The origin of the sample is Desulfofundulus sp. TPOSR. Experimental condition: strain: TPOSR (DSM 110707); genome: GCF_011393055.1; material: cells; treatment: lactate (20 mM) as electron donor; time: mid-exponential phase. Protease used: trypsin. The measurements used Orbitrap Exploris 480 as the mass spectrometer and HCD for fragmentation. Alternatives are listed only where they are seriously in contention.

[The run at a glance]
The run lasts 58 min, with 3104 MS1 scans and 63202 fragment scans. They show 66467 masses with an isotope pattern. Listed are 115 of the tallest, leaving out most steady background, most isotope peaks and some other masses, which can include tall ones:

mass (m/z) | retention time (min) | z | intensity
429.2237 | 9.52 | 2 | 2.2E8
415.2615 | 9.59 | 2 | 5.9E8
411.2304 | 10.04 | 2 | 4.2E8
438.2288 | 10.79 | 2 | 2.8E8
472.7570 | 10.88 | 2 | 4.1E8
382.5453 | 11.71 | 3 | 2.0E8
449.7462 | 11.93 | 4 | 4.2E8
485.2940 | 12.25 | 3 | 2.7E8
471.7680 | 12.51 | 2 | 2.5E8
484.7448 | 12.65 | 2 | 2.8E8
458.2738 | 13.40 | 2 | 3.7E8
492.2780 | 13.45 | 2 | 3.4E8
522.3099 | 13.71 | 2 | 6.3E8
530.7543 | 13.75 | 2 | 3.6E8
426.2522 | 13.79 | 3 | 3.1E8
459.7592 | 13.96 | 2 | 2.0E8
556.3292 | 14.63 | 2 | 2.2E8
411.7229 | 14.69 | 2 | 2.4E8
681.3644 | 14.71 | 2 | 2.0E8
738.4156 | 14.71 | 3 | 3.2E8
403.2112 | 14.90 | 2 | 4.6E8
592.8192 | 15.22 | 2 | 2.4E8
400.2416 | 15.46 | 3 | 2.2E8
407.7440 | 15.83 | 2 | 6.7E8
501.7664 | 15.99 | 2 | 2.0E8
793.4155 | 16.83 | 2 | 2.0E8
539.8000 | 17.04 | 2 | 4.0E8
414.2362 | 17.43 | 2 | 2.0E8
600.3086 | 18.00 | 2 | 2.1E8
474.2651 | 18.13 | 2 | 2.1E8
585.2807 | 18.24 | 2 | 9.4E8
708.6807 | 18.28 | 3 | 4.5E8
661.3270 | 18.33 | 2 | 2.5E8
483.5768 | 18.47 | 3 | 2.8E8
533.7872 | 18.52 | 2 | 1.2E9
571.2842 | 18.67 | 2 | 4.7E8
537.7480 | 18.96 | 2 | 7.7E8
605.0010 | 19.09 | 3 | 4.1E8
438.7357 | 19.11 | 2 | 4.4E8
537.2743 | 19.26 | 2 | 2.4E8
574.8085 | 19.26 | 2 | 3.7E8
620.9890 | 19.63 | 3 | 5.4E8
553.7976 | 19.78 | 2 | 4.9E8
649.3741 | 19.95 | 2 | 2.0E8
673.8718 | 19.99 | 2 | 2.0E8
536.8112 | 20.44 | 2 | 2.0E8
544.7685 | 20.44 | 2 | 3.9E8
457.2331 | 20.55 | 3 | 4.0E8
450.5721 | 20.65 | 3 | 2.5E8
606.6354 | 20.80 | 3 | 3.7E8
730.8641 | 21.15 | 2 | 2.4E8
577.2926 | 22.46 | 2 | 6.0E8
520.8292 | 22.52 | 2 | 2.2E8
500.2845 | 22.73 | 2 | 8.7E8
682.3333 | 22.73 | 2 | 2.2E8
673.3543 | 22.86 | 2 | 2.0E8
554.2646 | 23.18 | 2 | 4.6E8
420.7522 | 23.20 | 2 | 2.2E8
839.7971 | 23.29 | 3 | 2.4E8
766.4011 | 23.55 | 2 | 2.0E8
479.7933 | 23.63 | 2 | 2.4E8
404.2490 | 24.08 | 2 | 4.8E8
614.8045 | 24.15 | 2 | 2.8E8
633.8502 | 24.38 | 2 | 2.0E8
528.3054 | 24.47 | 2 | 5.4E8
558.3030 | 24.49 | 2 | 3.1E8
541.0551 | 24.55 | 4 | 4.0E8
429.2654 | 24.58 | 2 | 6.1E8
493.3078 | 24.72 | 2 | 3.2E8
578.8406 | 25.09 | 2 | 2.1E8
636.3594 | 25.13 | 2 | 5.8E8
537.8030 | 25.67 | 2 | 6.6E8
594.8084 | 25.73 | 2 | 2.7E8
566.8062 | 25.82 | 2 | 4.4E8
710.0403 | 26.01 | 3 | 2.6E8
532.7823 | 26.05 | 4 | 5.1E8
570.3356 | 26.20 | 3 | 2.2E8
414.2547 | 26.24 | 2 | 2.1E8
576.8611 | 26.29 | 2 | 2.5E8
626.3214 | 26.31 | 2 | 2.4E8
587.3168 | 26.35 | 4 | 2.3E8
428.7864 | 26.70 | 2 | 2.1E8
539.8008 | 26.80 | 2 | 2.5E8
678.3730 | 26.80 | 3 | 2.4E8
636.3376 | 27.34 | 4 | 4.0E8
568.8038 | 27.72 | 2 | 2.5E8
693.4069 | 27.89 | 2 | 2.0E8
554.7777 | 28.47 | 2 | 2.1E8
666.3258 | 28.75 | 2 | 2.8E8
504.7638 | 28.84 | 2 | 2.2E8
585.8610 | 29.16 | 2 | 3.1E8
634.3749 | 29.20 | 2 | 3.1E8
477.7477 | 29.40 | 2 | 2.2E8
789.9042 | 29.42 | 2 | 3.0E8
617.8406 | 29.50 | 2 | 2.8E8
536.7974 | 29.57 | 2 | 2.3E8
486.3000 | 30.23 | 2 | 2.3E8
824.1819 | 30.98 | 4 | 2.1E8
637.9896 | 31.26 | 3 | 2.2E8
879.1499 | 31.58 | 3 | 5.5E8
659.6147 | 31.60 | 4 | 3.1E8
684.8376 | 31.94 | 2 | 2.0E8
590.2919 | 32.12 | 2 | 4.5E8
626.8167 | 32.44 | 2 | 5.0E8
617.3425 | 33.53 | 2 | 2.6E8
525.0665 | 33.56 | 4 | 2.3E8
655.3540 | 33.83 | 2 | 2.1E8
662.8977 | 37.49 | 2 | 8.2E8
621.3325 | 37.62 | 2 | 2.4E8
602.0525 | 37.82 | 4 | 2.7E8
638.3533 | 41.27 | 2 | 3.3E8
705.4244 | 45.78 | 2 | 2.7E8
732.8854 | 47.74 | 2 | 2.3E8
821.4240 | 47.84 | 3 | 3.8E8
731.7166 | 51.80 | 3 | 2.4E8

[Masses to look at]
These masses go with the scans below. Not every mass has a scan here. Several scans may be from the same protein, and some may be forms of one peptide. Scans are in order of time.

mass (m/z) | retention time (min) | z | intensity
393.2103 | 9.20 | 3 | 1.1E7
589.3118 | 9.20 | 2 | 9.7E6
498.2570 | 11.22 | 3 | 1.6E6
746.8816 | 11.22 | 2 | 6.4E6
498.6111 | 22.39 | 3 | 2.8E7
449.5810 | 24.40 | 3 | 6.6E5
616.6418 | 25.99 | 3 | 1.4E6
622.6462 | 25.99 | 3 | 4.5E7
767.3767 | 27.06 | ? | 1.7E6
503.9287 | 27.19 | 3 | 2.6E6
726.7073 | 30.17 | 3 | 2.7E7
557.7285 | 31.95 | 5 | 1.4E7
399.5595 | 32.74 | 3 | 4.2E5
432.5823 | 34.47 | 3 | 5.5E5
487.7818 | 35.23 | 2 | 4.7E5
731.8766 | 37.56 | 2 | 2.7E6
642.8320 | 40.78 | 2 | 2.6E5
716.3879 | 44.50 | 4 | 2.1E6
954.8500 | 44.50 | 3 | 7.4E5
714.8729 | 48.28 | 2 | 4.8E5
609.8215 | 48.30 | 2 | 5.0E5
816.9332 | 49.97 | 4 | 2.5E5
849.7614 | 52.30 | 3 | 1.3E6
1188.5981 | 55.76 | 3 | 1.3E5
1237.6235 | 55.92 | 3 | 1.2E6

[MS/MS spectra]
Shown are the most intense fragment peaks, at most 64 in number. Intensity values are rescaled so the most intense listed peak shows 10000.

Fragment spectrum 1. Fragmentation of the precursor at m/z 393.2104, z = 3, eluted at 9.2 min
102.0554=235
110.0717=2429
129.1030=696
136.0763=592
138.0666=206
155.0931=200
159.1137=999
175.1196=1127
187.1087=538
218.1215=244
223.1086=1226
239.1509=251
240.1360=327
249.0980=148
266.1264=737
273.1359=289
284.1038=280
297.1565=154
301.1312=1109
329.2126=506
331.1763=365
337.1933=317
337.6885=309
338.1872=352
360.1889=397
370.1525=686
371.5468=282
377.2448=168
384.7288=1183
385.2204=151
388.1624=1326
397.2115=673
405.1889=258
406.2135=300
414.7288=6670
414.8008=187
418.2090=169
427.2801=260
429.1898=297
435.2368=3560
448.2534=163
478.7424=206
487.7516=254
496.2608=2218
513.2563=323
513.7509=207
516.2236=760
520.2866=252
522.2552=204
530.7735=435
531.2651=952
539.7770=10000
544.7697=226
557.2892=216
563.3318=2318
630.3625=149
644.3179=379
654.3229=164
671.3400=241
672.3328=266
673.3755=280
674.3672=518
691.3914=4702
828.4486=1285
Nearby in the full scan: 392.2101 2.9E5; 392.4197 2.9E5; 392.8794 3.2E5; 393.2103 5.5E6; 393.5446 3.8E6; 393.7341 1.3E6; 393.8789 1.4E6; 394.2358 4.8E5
Best candidate: VSYHQKPYR (99%)
Source protein: Tryptophan synthase beta chain (trpB, A0A1M6HEH4, Desulfofundulus thermosubterraneus)
Peaks accounted for: 110.0717 (imm(H)); 136.0763 (imm(Y)); 159.1137 (a2); 175.1196 (y1); 187.1087 (b2); 218.1215 (y3++); 266.1264 (internal HQ); 273.1359 (internal YH-CO); 301.1312 (internal YH); 331.1763 (y7+++); 337.6885 (y5-NH3++); 338.1872 (y2); 360.1889 (y8+++); 370.1525 (internal SYH-H2O); 388.1624 (internal SYH); 406.2135 (y6-NH3++); 414.7288 (y6++); 418.2090 (y3-NH3); 429.1898 (internal YHQ); 435.2368 (y3); 487.7516 (y7-NH3++); 496.2608 (y7++); 516.2236 (internal SYHQ); 530.7735 (y8-H2O++); 531.2651 (y8-NH3++); 539.7770 (y8++); 557.2892 (internal YHQK); 563.3318 (y4); 674.3672 (y5-NH3); 691.3914 (y5); 828.4486 (y6)

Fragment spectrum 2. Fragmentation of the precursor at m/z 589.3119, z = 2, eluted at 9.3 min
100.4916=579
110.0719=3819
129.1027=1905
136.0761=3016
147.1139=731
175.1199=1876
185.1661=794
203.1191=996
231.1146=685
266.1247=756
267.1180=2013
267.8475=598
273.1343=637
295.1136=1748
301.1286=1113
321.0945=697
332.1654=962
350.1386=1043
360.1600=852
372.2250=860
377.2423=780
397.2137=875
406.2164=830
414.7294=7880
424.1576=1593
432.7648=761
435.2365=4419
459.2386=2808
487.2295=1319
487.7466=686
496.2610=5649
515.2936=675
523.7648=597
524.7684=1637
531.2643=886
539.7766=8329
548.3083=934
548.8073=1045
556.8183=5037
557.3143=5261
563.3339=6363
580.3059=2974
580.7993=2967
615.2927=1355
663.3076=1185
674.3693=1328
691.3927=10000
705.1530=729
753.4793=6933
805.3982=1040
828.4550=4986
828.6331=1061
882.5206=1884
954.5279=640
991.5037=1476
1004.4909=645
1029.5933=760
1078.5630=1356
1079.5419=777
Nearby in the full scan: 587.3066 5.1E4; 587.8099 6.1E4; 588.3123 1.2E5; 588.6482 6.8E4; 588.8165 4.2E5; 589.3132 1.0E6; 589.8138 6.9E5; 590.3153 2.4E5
The same neutral mass as scan 1, at another charge and at about the same time. Shared peaks include that scan's y1, y3, y4, y5, y6, y6++, y7++ and y8++.
Best candidate: VSYHQKPYR (99%)
Source protein: Tryptophan synthase beta chain (trpB, A0A1M6HEH4, Desulfofundulus thermosubterraneus)
Peaks accounted for: 110.0719 (imm(H)); 136.0761 (imm(Y)); 175.1199 (y1); 266.1247 (internal HQ); 273.1343 (internal YH-CO); 301.1286 (internal YH); 332.1654 (b3-H2O); 406.2164 (y6-NH3++); 414.7294 (y6++); 435.2365 (y3); 459.2386 (a4); 487.2295 (b4); 487.7466 (y7-NH3++); 496.2610 (y7++); 531.2643 (y8-NH3++); 539.7766 (y8++); 563.3339 (y4); 580.3059 (precursor-H2O++); 580.7993 (precursor-NH3++); 615.2927 (b5); 674.3693 (y5-NH3); 691.3927 (y5); 828.4550 (y6); 991.5037 (y7)

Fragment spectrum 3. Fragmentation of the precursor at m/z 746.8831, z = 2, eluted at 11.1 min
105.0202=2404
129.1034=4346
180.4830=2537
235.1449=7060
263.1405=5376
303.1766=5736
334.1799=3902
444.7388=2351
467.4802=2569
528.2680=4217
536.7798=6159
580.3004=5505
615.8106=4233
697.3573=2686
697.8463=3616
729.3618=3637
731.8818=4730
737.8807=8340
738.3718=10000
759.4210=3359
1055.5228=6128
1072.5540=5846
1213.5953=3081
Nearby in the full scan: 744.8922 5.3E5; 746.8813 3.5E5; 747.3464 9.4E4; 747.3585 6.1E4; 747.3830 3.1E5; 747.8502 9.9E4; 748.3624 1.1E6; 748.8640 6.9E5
Best candidate: VYASPSEQTAAGRR (90%)
Source protein: Tryptophan synthase beta chain (trpB, A0A1M6HEH4, Desulfofundulus thermosubterraneus)
Peaks accounted for: 235.1449 (a2); 263.1405 (b2); 334.1799 (b3); 444.7388 (y8++); 528.2680 (y10-NH3++); 536.7798 (y10++); 580.3004 (y11++); 615.8106 (y12++); 697.3573 (y13++); 737.8807 (precursor-H2O++); 738.3718 (precursor-NH3++); 759.4210 (y7); 1055.5228 (y10-NH3); 1072.5540 (y10); 1213.5953 (y12-NH3)

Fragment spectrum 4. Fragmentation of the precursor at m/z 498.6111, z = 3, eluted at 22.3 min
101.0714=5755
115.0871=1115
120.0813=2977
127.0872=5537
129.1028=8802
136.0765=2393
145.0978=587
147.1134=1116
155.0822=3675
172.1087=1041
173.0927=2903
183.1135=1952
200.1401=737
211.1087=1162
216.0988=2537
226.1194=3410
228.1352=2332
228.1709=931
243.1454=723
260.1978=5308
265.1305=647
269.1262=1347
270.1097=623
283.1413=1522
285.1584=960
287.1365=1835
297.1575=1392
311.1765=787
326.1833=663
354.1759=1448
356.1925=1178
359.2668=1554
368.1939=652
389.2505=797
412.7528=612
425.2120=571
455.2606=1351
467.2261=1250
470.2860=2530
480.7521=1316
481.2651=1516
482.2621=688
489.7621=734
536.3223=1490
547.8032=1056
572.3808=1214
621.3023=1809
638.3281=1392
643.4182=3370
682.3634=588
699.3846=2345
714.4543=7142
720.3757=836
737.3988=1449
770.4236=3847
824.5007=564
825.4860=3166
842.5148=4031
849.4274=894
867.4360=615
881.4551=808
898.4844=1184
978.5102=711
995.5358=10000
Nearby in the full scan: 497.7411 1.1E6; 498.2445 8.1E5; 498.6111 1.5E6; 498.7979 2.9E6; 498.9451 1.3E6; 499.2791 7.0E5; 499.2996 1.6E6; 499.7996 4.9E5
Best candidate: LNTAVPQAYFNKK (99%)
Source protein: Tryptophan synthase beta chain (trpB, A0A1M6HEH4, Desulfofundulus thermosubterraneus)
Peaks accounted for: 101.0714 (imm(Q)); 120.0813 (imm(F)); 129.1028 (y1-H2O); 136.0765 (imm(Y)); 147.1134 (y1); 200.1401 (a2); 211.1087 (b2-NH3); 228.1352 (b2); 269.1262 (internal NTA-H2O); 287.1365 (internal NTA); 297.1575 (internal PQA); 311.1765 (b3-H2O); 389.2505 (y3); 482.2621 (b5-NH3); 489.7621 (y8-NH3++); 536.3223 (y4); 547.8032 (y9++); 682.3634 (y5-NH3); 699.3846 (y5); 770.4236 (y6); 881.4551 (y7-NH3); 898.4844 (y7); 978.5102 (y8-NH3); 995.5358 (y8)
Probably co-isolated: GPQAANVVKL, charge 2, m/z 498.80; its peaks: 155.0822 (b2); 260.1978 (y2); 283.1413 (b3); 354.1759 (b4); 359.2668 (y3); 572.3808 (y5); 638.3281 (b7); 643.4182 (y6); 714.4543 (y7); 737.3988 (b8); 842.5148 (y8)

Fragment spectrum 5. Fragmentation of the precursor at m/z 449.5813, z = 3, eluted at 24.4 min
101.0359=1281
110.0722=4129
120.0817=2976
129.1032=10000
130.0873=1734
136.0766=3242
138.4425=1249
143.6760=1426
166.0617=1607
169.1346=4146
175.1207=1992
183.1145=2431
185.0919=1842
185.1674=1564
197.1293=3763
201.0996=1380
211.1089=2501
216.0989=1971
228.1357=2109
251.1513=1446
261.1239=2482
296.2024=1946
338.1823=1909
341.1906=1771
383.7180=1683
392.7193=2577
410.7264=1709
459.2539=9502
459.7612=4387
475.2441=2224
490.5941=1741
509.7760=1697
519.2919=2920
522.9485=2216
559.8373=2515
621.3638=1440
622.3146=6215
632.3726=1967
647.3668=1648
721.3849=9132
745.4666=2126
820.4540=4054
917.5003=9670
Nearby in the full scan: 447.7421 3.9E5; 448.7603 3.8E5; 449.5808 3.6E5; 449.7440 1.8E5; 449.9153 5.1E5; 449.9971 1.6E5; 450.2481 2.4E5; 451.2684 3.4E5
Best candidate: LNTTPVVFHYR (99%)
Source protein: Vancomycin resistance protein YoaR, contains peptidoglycan-binding and VanW domains (SAMN02745219_02277, A0A1M6ICK5, Desulfofundulus thermosubterraneus)
Peaks accounted for: 110.0722 (imm(H)); 120.0817 (imm(F)); 136.0766 (imm(Y)); 169.1346 (internal PV-CO); 175.1207 (y1); 197.1293 (internal PV); 211.1089 (b2-NH3); 216.0989 (internal NT); 228.1357 (b2); 338.1823 (y2); 410.7264 (y6++); 459.2539 (y7++); 475.2441 (y3); 509.7760 (y8++); 622.3146 (y4); 721.3849 (y5); 820.4540 (y6); 917.5003 (y7)

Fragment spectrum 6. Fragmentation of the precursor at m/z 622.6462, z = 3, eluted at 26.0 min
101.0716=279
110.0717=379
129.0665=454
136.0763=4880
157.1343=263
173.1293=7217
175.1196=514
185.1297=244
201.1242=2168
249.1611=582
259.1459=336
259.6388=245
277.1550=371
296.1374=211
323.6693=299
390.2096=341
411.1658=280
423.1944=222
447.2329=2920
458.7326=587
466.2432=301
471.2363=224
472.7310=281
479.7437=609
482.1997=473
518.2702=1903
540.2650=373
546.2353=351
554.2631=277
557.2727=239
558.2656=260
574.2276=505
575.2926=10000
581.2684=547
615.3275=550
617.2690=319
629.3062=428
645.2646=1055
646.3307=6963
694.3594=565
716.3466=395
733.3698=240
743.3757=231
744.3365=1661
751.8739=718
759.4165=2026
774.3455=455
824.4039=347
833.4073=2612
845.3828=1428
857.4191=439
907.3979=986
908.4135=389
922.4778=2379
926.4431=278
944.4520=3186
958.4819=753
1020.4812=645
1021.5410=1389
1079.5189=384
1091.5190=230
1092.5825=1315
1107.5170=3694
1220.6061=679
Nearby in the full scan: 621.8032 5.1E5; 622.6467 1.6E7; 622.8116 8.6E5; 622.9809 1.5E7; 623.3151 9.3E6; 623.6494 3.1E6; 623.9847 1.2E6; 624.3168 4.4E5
Best candidate: SLYDTGHAVYLAGAGNTR (99%)
Source protein: CoB--CoM heterodisulfide reductase subunit C (SAMN02745219_00974, A0A1M6DMA6, Desulfofundulus thermosubterraneus)
Peaks accounted for: 101.0716 (internal AG-CO); 110.0717 (imm(H)); 129.0665 (internal AG); 136.0763 (imm(Y)); 157.1343 (internal LA-CO); 173.1293 (a2); 175.1196 (y1); 185.1297 (internal LA); 201.1242 (b2); 249.1611 (internal LY-CO); 259.6388 (y5++); 277.1550 (internal LY); 296.1374 (internal TGH); 323.6693 (y7++); 390.2096 (y3); 411.1658 (internal DTGH); 423.1944 (b8++); 447.2329 (y4); 471.2363 (internal HAVY); 472.7310 (b9++); 518.2702 (y5); 554.2631 (b10++); 558.2656 (y6-NH3); 575.2926 (y6); 615.3275 (y12++); 629.3062 (y7-NH3); 646.3307 (y7); 694.3594 (y14++); 751.8739 (y15++); 759.4165 (y8); 774.3455 (b7); 824.4039 (y16-H2O++); 833.4073 (y16++); 845.3828 (b8); 922.4778 (y9); 926.4431 (b9-H2O); 944.4520 (b9); 1021.5410 (y10); 1079.5189 (a10); 1092.5825 (y11); 1107.5170 (b10); 1220.6061 (b11)

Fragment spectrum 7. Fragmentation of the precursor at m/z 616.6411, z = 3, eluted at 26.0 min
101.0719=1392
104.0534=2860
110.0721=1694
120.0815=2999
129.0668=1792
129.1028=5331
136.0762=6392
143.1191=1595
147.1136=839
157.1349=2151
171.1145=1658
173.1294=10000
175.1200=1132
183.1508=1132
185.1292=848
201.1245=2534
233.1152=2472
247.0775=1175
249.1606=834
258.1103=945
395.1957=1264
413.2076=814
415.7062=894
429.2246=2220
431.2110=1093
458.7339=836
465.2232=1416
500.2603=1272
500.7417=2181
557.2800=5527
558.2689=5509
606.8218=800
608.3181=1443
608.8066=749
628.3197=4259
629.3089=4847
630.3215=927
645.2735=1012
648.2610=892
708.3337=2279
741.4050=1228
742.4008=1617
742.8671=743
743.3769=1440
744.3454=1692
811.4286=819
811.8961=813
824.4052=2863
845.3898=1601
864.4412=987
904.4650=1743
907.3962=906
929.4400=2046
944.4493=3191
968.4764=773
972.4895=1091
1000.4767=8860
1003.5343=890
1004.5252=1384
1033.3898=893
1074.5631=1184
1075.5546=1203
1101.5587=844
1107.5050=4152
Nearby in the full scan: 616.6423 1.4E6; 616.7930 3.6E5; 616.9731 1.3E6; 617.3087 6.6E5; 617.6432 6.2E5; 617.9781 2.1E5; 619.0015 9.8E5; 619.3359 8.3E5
Against scan 6, the neutral mass is about 18.02 Da lighter. Recurring here: scan 6's b2, b8, b9, b10 and y1. Moved by the same mass: that scan's y4 to 429.2246, y5 to 500.2603, y6 to 557.2800, y7 to 628.3197, y8 to 741.4050.
Best candidate: SLYDTGHAVYLAGAGNT[Dehydrated]R (85%)
Source protein: CoB--CoM heterodisulfide reductase subunit C (SAMN02745219_00974, A0A1M6DMA6, Desulfofundulus thermosubterraneus)
Peaks accounted for: 110.0721 (imm(H)); 136.0762 (imm(Y)); 173.1294 (a2); 175.1200 (y1); 201.1245 (b2); 429.2246 (y4); 500.2603 (y5); 557.2800 (y6); 628.3197 (y7); 741.4050 (y8); 742.8671 (y15++); 824.4052 (y16++); 845.3898 (b8); 904.4650 (y9); 944.4493 (b9); 1003.5343 (y10); 1074.5631 (y11); 1107.5050 (b10)

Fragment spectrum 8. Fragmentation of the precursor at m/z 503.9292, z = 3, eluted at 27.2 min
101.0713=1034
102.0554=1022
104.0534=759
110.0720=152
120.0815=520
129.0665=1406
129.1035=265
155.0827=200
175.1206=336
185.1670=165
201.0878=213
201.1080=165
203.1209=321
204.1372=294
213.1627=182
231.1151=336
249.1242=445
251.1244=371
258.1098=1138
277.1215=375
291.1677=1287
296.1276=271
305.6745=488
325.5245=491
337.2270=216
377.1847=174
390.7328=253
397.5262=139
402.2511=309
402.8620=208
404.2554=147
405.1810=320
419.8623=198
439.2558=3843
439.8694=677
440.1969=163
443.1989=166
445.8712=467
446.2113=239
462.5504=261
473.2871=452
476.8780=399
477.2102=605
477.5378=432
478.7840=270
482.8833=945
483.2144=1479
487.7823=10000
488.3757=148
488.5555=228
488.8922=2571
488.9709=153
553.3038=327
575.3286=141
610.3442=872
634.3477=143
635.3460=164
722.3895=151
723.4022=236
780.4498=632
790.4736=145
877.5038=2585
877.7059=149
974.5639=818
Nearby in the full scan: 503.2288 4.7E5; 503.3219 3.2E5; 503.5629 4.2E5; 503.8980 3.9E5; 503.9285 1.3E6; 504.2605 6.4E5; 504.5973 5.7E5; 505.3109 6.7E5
Best candidate: GAEFMPPGIHAGGLR (99%)
Source protein: Tryptophan synthase beta chain (trpB, A0A1M6HEH4, Desulfofundulus thermosubterraneus)
Peaks accounted for: 101.0713 (a2); 102.0554 (imm(E)); 104.0534 (imm(M)); 110.0720 (imm(H)); 120.0815 (imm(F)); 129.0665 (b2); 155.0827 (internal PG); 175.1206 (y1); 201.0878 (internal AE); 249.1242 (internal EF-CO); 258.1098 (b3); 277.1215 (internal EF); 305.6745 (y6++); 377.1847 (a4); 390.7328 (y8++); 402.2511 (y4); 405.1810 (b4); 439.2558 (y9++); 473.2871 (y5); 487.7823 (y10++); 553.3038 (y11++); 610.3442 (y6); 780.4498 (y8); 877.5038 (y9); 974.5639 (y10)

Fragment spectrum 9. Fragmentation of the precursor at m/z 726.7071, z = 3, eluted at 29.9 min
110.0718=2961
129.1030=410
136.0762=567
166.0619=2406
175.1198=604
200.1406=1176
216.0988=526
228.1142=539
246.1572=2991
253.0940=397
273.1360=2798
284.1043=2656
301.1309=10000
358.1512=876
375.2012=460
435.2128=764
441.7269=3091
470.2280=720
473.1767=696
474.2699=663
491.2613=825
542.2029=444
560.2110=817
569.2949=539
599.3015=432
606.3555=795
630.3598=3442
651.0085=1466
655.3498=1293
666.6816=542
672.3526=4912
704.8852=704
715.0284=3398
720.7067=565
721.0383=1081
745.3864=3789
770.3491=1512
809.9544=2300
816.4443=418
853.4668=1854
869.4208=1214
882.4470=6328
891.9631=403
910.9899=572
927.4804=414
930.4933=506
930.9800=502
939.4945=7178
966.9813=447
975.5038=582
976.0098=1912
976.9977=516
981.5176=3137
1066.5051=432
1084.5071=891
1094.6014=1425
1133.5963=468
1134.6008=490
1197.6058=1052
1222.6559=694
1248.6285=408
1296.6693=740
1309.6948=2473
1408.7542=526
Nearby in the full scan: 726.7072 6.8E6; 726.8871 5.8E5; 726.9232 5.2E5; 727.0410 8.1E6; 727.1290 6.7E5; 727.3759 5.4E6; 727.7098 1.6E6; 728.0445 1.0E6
Best candidate: no peptide assigned

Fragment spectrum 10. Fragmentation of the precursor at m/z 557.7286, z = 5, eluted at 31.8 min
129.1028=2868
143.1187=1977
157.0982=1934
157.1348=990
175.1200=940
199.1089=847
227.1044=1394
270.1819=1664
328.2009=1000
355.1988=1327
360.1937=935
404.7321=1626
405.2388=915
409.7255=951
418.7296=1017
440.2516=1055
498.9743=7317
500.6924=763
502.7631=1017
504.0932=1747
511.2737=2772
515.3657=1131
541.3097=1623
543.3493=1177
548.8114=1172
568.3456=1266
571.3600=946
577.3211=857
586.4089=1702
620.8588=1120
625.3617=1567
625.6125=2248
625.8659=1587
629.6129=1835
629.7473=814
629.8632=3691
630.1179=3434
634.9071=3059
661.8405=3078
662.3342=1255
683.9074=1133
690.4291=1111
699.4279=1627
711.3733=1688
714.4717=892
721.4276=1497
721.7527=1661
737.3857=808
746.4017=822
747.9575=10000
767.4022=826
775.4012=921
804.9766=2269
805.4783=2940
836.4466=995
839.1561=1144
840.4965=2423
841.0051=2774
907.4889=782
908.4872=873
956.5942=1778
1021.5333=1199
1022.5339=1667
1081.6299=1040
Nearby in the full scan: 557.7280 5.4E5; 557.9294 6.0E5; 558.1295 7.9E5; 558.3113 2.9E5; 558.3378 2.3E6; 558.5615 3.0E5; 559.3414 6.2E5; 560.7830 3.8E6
Best candidate: unknown

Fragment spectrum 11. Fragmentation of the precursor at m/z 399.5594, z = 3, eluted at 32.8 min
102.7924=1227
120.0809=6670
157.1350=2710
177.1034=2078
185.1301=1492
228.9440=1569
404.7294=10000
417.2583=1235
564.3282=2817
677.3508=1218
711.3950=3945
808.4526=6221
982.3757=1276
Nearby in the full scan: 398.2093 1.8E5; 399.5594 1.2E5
Best candidate: LAGFPFFNKR (99%)
Source protein: CoB--CoM heterodisulfide reductase subunit C (SAMN02745219_00974, A0A1M6DMA6, Desulfofundulus thermosubterraneus)
Peaks accounted for: 120.0809 (imm(F)); 157.1350 (a2); 185.1301 (b2); 404.7294 (y6++); 417.2583 (y3); 564.3282 (y4); 711.3950 (y5); 808.4526 (y6)

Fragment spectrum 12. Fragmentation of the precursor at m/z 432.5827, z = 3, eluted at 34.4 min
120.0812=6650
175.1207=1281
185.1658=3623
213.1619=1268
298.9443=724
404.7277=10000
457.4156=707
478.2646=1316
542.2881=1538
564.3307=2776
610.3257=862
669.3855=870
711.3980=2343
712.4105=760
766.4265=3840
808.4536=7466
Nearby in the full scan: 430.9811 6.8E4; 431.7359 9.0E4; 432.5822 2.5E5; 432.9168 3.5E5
Against scan 11, this peptide measures about 99.07 Da heavier. The peaks in common include that scan's y4, y5, y6 and y6++.
Best candidate: VLAGFPFFNKR (99%)
Source protein: CoB--CoM heterodisulfide reductase subunit C (SAMN02745219_00974, A0A1M6DMA6, Desulfofundulus thermosubterraneus)
Peaks accounted for: 120.0812 (imm(F)); 175.1207 (y1); 185.1658 (a2); 213.1619 (b2); 404.7277 (y6++); 478.2646 (y7++); 542.2881 (y9++); 564.3307 (y4); 711.3980 (y5); 808.4536 (y6)

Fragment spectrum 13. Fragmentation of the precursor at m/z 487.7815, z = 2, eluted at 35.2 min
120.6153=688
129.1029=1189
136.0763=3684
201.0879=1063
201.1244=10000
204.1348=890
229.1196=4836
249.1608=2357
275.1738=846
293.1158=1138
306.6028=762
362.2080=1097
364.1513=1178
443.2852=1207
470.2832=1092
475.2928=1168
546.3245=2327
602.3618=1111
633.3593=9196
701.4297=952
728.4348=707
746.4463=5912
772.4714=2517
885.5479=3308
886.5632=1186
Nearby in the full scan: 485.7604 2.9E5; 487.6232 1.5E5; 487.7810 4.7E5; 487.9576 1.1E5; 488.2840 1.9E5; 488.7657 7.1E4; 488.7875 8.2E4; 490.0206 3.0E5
Best candidate: DLLSALSAGK (99%)
Source protein: Vancomycin resistance protein YoaR, contains peptidoglycan-binding and VanW domains (SAMN02745219_02277, A0A1M6ICK5, Desulfofundulus thermosubterraneus)
Peaks accounted for: 129.1029 (y1-H2O); 201.1244 (a2); 204.1348 (y2); 229.1196 (b2); 275.1738 (y3); 362.2080 (y4); 475.2928 (y5); 546.3245 (y6); 633.3593 (y7); 728.4348 (y8-H2O); 746.4463 (y8)

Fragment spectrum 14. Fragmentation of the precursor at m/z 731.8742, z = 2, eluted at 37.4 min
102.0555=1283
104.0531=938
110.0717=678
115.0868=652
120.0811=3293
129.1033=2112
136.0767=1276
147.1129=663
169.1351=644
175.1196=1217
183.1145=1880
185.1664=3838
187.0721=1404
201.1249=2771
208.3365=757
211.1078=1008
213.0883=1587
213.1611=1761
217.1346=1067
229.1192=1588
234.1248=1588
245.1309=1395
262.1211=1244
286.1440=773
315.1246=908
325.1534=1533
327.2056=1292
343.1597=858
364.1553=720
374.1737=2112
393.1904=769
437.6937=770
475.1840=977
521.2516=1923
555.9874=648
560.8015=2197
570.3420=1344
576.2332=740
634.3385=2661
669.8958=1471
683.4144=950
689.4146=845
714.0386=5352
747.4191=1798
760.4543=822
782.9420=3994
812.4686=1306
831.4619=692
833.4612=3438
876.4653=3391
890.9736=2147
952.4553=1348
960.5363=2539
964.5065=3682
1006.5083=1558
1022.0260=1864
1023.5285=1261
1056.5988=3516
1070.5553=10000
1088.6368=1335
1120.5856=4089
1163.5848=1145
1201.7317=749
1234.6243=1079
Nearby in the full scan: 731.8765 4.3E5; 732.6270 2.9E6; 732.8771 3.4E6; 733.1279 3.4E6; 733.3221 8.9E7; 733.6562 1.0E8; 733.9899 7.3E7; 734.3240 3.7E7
Best candidate: EVNPFEIIQAM[Oxidation]R (99%)
Source protein: CoB--CoM heterodisulfide reductase subunit C (SAMN02745219_00974, A0A1M6DMA6, Desulfofundulus thermosubterraneus)
Peaks accounted for: 102.0555 (a1); 104.0531 (imm(M)); 120.0811 (imm(F)); 175.1196 (y1); 201.1249 (a2); 211.1078 (b2-H2O); 229.1192 (b2); 325.1534 (b3-H2O); 343.1597 (b3); 374.1737 (internal PFE); 393.1904 (y3); 521.2516 (y4); 560.8015 (y9++); 570.3420 (y5-CH4SO); 634.3385 (y5); 747.4191 (y6); 812.4686 (y7-CH4SO); 876.4653 (y7); 1006.5083 (y8-NH3); 1023.5285 (y8); 1070.5553 (b9); 1120.5856 (y9); 1234.6243 (y10)
Probably co-isolated: VINFGAGEPDFDTPEHIKEAAMAAIRK, charge 4, m/z 732.63; its peaks: 147.1129 (y1); 213.1611 (b2); 327.2056 (b3); 689.4146 (y6); 760.4543 (y7); 960.5363 (y9)

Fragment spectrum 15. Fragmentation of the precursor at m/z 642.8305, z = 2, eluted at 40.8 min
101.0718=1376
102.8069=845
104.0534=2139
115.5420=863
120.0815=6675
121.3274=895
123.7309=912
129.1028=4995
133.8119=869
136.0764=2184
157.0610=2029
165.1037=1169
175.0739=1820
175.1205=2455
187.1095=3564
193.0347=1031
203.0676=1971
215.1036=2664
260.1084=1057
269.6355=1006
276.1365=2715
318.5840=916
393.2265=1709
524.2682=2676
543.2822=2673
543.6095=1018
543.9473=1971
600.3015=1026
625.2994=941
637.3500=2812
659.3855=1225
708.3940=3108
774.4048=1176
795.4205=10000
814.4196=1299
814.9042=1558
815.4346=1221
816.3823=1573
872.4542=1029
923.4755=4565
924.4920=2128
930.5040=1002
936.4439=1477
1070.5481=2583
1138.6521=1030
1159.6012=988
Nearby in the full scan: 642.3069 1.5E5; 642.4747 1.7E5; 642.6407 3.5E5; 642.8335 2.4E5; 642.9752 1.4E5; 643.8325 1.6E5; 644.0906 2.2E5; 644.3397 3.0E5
Best candidate: DVFQSAIMFAR (99%)
Source protein: Tryptophan synthase beta chain (trpB, A0A1M6HEH4, Desulfofundulus thermosubterraneus)
Peaks accounted for: 101.0718 (imm(Q)); 104.0534 (imm(M)); 120.0815 (imm(F)); 175.1205 (y1); 187.1095 (a2); 215.1036 (b2); 276.1365 (internal FQ); 393.2265 (y3); 524.2682 (y4); 637.3500 (y5); 708.3940 (y6); 795.4205 (y7); 923.4755 (y8); 1070.5481 (y9)

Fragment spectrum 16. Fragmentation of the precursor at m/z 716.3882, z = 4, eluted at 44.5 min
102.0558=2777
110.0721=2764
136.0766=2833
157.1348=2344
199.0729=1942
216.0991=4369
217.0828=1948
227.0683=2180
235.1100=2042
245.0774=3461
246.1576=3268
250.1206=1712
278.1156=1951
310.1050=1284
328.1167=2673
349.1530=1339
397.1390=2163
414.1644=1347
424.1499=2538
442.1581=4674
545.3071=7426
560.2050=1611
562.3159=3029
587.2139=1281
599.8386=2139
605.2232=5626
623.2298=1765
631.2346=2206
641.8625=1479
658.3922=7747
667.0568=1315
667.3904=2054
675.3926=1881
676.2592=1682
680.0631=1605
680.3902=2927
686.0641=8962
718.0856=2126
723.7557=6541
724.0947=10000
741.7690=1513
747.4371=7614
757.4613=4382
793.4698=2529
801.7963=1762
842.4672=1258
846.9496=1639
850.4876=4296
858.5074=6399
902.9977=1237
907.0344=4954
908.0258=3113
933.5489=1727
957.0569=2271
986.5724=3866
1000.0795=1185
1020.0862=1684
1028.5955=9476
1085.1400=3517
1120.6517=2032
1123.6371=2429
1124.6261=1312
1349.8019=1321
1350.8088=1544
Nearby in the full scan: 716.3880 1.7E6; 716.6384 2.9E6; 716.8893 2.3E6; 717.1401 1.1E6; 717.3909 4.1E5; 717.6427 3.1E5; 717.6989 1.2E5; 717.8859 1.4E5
Best candidate: EDTNYALGSVLNHVLLHQTVIGLEAR (99%)
Source protein: Tryptophan synthase beta chain (trpB, A0A1M6HEH4, Desulfofundulus thermosubterraneus)
Peaks accounted for: 102.0558 (a1); 110.0721 (imm(H)); 136.0766 (imm(Y)); 216.0991 (internal TN); 217.0828 (a2); 227.0683 (b2-H2O); 235.1100 (internal YA); 245.0774 (b2); 246.1576 (y2); 250.1206 (internal NY-CO); 278.1156 (internal NY); 328.1167 (b3-H2O); 349.1530 (internal NYA); 442.1581 (b4-H2O); 545.3071 (y5); 562.3159 (y10++); 605.2232 (b5-H2O); 623.2298 (b5); 658.3922 (y6); 667.0568 (y18+++); 667.3904 (y18+++ 13C); 675.3926 (y12++); 676.2592 (b6-H2O); 686.0641 (y19+++); 723.7557 (y20+++); 724.0947 (y20+++ 13C); 747.4371 (y21+++); 757.4613 (y7); 793.4698 (y14++); 801.7963 (y22+++); 850.4876 (y15++); 858.5074 (y8); 907.0344 (y16++); 986.5724 (y9); 1000.0795 (y18++); 1020.0862 (y19-NH3++); 1028.5955 (y19++); 1085.1400 (y20++); 1120.6517 (y21++); 1123.6371 (y10); 1349.8019 (y12); 1350.8088 (y12 13C)

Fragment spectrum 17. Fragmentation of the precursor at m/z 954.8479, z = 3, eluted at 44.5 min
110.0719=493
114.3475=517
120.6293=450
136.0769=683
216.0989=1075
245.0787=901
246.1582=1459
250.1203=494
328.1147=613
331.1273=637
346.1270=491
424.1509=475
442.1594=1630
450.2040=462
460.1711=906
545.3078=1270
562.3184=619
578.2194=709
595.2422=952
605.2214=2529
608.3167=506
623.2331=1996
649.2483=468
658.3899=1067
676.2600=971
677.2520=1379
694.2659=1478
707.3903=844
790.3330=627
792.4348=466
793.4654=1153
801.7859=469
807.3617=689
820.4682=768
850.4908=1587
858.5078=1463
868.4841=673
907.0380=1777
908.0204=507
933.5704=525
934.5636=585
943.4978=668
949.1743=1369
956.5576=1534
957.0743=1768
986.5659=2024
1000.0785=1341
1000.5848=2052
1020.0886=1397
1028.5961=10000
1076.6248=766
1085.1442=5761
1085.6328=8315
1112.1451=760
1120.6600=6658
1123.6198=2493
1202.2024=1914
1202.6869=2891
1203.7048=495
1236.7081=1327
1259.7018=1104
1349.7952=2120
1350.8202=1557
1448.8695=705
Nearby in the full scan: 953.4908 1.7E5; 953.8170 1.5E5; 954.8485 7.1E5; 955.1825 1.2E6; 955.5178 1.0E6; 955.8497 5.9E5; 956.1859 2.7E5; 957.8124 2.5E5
Same neutral mass as scan 16, in a different charge state and at about the same time. Recurring here: that scan's y12, y14++, y15++, y16++, y18++, y19++, y20++ and y21++.
Best candidate: EDTNYALGSVLNHVLLHQTVIGLEAR (99%)
Source protein: Tryptophan synthase beta chain (trpB, A0A1M6HEH4, Desulfofundulus thermosubterraneus)
Peaks accounted for: 110.0719 (imm(H)); 136.0769 (imm(Y)); 216.0989 (internal TN); 245.0787 (b2); 246.1582 (y2); 328.1147 (b3-H2O); 331.1273 (internal DTN); 346.1270 (b3); 442.1594 (b4-H2O); 450.2040 (internal TNYA); 460.1711 (b4); 545.3078 (y5); 562.3184 (y10++); 595.2422 (a5); 605.2214 (b5-H2O); 623.2331 (b5); 658.3899 (y6); 676.2600 (b6-H2O); 677.2520 (b6-NH3); 694.2659 (b6); 790.3330 (b7-NH3); 793.4654 (y14++); 807.3617 (b7); 850.4908 (y15++); 858.5078 (y8); 907.0380 (y16++); 949.1743 (precursor-NH3+++); 956.5576 (y17++); 986.5659 (y9); 1000.0785 (y18++); 1000.5848 (y18++ 13C); 1020.0886 (y19-NH3++); 1028.5961 (y19++); 1076.6248 (y20-NH3++); 1085.1442 (y20++); 1112.1451 (y21-NH3++); 1120.6600 (y21++); 1123.6198 (y10); 1202.2024 (y22++); 1236.7081 (y11); 1349.7952 (y12); 1448.8695 (y13)

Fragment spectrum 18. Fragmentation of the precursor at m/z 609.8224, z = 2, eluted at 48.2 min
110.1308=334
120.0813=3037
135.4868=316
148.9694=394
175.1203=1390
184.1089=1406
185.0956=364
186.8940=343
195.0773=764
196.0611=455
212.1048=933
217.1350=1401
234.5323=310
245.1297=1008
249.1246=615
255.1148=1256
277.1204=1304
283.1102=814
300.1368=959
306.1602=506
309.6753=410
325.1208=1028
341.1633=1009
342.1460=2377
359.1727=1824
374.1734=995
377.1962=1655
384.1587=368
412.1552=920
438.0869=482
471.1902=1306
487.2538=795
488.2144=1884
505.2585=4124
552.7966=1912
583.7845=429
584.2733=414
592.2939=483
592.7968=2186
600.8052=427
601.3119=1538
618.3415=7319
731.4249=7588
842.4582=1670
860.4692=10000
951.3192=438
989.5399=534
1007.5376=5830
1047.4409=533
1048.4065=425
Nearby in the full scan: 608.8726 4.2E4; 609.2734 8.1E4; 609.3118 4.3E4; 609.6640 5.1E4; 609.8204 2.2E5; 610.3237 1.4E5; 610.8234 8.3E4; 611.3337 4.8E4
Best candidate: NPFEIIQAMR (99%)
Source protein: CoB--CoM heterodisulfide reductase subunit C (SAMN02745219_00974, A0A1M6DMA6, Desulfofundulus thermosubterraneus)
Peaks accounted for: 120.0813 (imm(F)); 175.1203 (y1); 184.1089 (a2); 195.0773 (b2-NH3); 212.1048 (b2); 217.1350 (internal PF-CO); 245.1297 (internal PF); 249.1246 (internal FE-CO); 277.1204 (internal FE); 306.1602 (y2); 309.6753 (y5++); 341.1633 (b3-H2O); 342.1460 (b3-NH3); 359.1727 (b3); 374.1734 (internal PFE); 377.1962 (y3); 471.1902 (b4-NH3); 487.2538 (internal PFEI); 488.2144 (b4); 505.2585 (y4); 552.7966 (y9++); 584.2733 (b5-NH3); 600.8052 (precursor-H2O++); 601.3119 (precursor-NH3++); 618.3415 (y5); 731.4249 (y6); 842.4582 (y7-H2O); 860.4692 (y7); 989.5399 (y8-H2O); 1007.5376 (y8)

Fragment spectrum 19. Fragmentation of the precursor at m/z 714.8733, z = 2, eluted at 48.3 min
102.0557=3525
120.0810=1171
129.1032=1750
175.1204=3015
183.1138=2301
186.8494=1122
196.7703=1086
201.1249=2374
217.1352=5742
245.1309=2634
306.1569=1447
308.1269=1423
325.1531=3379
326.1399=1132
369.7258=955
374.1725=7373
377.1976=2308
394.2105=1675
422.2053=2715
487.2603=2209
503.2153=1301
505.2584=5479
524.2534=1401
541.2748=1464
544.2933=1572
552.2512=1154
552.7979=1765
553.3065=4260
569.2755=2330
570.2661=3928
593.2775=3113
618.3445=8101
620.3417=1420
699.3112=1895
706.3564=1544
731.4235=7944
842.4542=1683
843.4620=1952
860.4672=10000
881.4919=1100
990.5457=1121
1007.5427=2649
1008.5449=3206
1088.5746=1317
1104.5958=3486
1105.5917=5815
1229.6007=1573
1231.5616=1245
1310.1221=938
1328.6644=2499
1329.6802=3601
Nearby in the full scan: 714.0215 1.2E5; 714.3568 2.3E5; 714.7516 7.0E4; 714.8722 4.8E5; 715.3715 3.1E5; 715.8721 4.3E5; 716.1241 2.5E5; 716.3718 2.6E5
Relative to scan 18, the neutral mass is about 210.10 Da heavier. The two peak together, so the shorter may have broken off the longer in the ion source. Recurring here: scan 18's y2, y3, y4, y5, y6, y7, y8 and y9++. Shifted by that mass: scan 18's b2 to 422.2053 (b4 here), b3 to 569.2755 (b5 here).
Best candidate: [Glu->pyro-Glu]-EVNPFEIIQAMR (75%)
Source protein: CoB--CoM heterodisulfide reductase subunit C (SAMN02745219_00974, A0A1M6DMA6, Desulfofundulus thermosubterraneus), if the peptide is right
Peaks accounted for: 102.0557 (imm(E)); 120.0810 (imm(F)); 175.1204 (y1); 183.1138 (a2); 217.1352 (internal PF-CO); 245.1309 (internal PF); 306.1569 (y2); 308.1269 (b3-NH3); 325.1531 (b3); 374.1725 (internal PFE); 377.1976 (y3); 394.2105 (a4); 422.2053 (b4); 487.2603 (internal PFEI); 505.2584 (y4); 544.2933 (y9-NH3++); 552.2512 (b5-NH3); 552.7979 (y9++); 569.2755 (b5); 618.3445 (y5); 706.3564 (precursor-NH3++); 731.4235 (y6); 842.4542 (y7-H2O); 860.4672 (y7); 1007.5427 (y8); 1008.5449 (y8 13C); 1104.5958 (y9)

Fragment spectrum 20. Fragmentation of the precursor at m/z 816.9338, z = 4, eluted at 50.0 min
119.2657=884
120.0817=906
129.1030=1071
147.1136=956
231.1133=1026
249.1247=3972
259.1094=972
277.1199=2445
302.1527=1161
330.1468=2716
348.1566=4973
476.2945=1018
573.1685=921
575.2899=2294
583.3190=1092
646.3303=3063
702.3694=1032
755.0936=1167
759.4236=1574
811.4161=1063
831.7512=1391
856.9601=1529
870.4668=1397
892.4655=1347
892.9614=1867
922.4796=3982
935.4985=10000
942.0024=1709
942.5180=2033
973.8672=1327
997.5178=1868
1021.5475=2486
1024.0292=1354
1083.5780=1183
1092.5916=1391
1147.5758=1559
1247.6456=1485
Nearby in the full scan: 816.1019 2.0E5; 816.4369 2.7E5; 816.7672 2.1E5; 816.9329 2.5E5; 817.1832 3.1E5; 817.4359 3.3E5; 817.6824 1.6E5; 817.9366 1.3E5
Relative to scan 6, this peptide measures about 1398.79 Da heavier. Shared peaks include scan 6's y6, y7, y8, y9, y10 and y11.
Best candidate: EFALPTLSIEGLKSLYDTGHAVYLAGAGNTR (90%)
Source protein: CoB--CoM heterodisulfide reductase subunit C (SAMN02745219_00974, A0A1M6DMA6, Desulfofundulus thermosubterraneus)
Peaks accounted for: 120.0817 (imm(F)); 249.1247 (a2); 259.1094 (b2-H2O); 277.1199 (b2); 330.1468 (b3-H2O); 348.1566 (b3); 575.2899 (y6); 646.3303 (y7); 759.4236 (y8); 922.4796 (y9); 935.4985 (y27+++); 997.5178 (y19++); 1021.5475 (y10); 1083.5780 (b10-H2O); 1092.5916 (y11)

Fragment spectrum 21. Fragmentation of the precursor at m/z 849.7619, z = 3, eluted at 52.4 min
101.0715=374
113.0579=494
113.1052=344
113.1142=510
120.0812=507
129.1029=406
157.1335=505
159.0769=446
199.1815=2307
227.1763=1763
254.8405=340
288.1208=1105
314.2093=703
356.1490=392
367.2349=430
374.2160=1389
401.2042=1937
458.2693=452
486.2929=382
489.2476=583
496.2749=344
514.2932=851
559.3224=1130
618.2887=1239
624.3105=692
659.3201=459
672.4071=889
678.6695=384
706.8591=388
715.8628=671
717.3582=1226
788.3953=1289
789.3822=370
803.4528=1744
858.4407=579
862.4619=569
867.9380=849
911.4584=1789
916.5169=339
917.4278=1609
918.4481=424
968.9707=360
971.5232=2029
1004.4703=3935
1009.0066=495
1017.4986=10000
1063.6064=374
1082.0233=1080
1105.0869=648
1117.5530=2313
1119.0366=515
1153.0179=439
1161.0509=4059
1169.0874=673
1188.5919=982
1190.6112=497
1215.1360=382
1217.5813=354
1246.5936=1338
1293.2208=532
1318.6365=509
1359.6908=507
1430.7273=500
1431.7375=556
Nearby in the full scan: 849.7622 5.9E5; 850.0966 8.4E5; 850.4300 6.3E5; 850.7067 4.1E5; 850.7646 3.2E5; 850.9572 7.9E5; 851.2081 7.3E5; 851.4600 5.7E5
Best candidate: not identified

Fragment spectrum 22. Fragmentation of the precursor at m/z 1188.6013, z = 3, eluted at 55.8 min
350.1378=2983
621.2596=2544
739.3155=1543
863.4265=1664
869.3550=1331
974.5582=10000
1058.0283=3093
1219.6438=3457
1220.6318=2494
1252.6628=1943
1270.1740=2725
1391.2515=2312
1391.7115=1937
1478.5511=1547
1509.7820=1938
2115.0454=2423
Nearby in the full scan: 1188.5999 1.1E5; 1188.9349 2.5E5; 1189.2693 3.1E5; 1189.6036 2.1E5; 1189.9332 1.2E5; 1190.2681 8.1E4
Best candidate: AYDYGDVAGLTPLLPMYTLGAEFMPPGIHAGGLR (60%)
Source protein: Tryptophan synthase beta chain (trpB, A0A1M6HEH4, Desulfofundulus thermosubterraneus), if the peptide is right
Peaks accounted for: 350.1378 (b3); 974.5582 (y10); 1058.0283 (y20++); 1219.6438 (y23++); 1252.6628 (y12); 1270.1740 (y24++); 1509.7820 (y15); 2115.0454 (y20)

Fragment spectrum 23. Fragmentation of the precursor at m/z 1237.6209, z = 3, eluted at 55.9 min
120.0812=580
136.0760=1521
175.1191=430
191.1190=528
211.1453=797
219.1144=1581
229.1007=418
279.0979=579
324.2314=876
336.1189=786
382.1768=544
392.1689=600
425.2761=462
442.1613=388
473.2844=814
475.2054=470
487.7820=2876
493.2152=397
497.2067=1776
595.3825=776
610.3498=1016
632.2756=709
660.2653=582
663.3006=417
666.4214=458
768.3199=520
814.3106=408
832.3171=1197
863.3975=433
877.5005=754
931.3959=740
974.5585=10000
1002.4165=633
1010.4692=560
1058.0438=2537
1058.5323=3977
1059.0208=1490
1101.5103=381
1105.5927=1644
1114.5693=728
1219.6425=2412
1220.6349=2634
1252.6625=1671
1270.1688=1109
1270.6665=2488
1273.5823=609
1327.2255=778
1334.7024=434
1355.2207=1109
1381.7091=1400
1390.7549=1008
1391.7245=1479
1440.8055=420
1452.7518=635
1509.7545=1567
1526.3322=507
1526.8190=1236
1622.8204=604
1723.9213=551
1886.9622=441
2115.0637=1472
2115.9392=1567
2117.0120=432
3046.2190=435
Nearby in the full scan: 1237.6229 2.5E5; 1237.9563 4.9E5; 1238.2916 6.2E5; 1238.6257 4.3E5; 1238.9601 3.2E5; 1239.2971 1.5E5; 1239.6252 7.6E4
Against scan 8, this peptide measures about 2201.08 Da heavier. Recurring here: that scan's y1, y5, y6, y9, y10 and y10++.
Best candidate: FAYDYGDVAGLTPLLPMYTLGAEFMPPGIHAGGLR (99%)
Source protein: Tryptophan synthase beta chain (trpB, A0A1M6HEH4, Desulfofundulus thermosubterraneus)
Peaks accounted for: 120.0812 (imm(F)); 136.0760 (imm(Y)); 175.1191 (y1); 191.1190 (a2); 211.1453 (internal PL); 219.1144 (b2); 229.1007 (internal PM); 279.0979 (internal YD); 324.2314 (internal PLL); 336.1189 (internal DYG); 382.1768 (b3); 425.2761 (internal LTPL); 442.1613 (internal YDY); 473.2844 (y5); 487.7820 (y10++); 493.2152 (internal PMYT); 497.2067 (b4); 610.3498 (y6); 632.2756 (a5); 660.2653 (b5); 814.3106 (b7-H2O); 832.3171 (b7); 877.5005 (y9); 931.3959 (b8); 974.5585 (y10); 1002.4165 (b9); 1058.0438 (y20++); 1105.5927 (y11); 1114.5693 (y21++); 1219.6425 (y23++); 1252.6625 (y12); 1270.1688 (y24++); 1270.6665 (y24++ 13C); 1273.5823 (b12); 1355.2207 (y26++); 1381.7091 (y13); 1390.7549 (y27++); 1452.7518 (y14); 1509.7545 (y15); 1622.8204 (y16); 1723.9213 (y17); 1886.9622 (y18); 2115.0637 (y20)

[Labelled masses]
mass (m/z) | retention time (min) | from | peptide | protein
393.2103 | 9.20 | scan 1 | VSYHQKPYR | trpB
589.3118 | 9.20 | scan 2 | VSYHQKPYR | trpB
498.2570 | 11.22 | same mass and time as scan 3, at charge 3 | VYASPSEQTAAGRR | trpB
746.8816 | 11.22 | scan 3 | VYASPSEQTAAGRR | trpB
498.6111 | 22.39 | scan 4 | LNTAVPQAYFNKK | trpB
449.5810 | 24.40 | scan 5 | LNTTPVVFHYR | Vancomycin resistance protein YoaR, contains peptidoglycan-binding and VanW domains (A0A1M6ICK5)
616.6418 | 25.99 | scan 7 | SLYDTGHAVYLAGAGNT[Dehydrated]R | CoB--CoM heterodisulfide reductase subunit C (A0A1M6DMA6)
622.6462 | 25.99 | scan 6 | SLYDTGHAVYLAGAGNTR | CoB--CoM heterodisulfide reductase subunit C (A0A1M6DMA6)
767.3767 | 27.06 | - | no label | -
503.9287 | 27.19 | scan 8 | GAEFMPPGIHAGGLR | trpB
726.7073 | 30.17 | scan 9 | no label | -
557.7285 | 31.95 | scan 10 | no label | -
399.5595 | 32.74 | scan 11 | LAGFPFFNKR | CoB--CoM heterodisulfide reductase subunit C (A0A1M6DMA6)
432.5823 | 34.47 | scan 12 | VLAGFPFFNKR | CoB--CoM heterodisulfide reductase subunit C (A0A1M6DMA6)
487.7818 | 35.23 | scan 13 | DLLSALSAGK | Vancomycin resistance protein YoaR, contains peptidoglycan-binding and VanW domains (A0A1M6ICK5)
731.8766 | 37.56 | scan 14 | EVNPFEIIQAM[Oxidation]R | CoB--CoM heterodisulfide reductase subunit C (A0A1M6DMA6)
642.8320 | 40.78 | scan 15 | DVFQSAIMFAR | trpB
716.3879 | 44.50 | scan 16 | EDTNYALGSVLNHVLLHQTVIGLEAR | trpB
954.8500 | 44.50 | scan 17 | EDTNYALGSVLNHVLLHQTVIGLEAR | trpB
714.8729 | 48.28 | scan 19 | [Glu->pyro-Glu]-EVNPFEIIQAMR (uncertain) | CoB--CoM heterodisulfide reductase subunit C (A0A1M6DMA6), if the peptide is right
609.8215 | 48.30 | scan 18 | NPFEIIQAMR | CoB--CoM heterodisulfide reductase subunit C (A0A1M6DMA6)
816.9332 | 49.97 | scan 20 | EFALPTLSIEGLKSLYDTGHAVYLAGAGNTR | CoB--CoM heterodisulfide reductase subunit C (A0A1M6DMA6)
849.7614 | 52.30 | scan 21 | no label | -
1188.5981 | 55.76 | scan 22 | AYDYGDVAGLTPLLPMYTLGAEFMPPGIHAGGLR (uncertain) | trpB, if the peptide is right
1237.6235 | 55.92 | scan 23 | FAYDYGDVAGLTPLLPMYTLGAEFMPPGIHAGGLR | trpB

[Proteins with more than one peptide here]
- Scans 1, 2, 3, 4, 8, 15, 16, 17 and 23: 7 peptides of Tryptophan synthase beta chain (trpB, A0A1M6HEH4, Desulfofundulus thermosubterraneus). These scans cover residues 113-125, 162-170, 181-194, 221-246, 305-339 and 365-375 of its 454 residues. Scan 22 may belong here too.
- Scans 5 and 13: 2 peptides of Vancomycin resistance protein YoaR, contains peptidoglycan-binding and VanW domains (SAMN02745219_02277, A0A1M6ICK5, Desulfofundulus thermosubterraneus). These scans cover residues 63-73 and 181-190 of its 522 residues.
- Scans 6, 7, 11, 12, 14, 18 and 20: 6 peptides of CoB--CoM heterodisulfide reductase subunit C (SAMN02745219_00974, A0A1M6DMA6, Desulfofundulus thermosubterraneus). These scans cover residues 48-58, 93-104 and 110-140 of its 184 residues. Scan 19 may belong here too.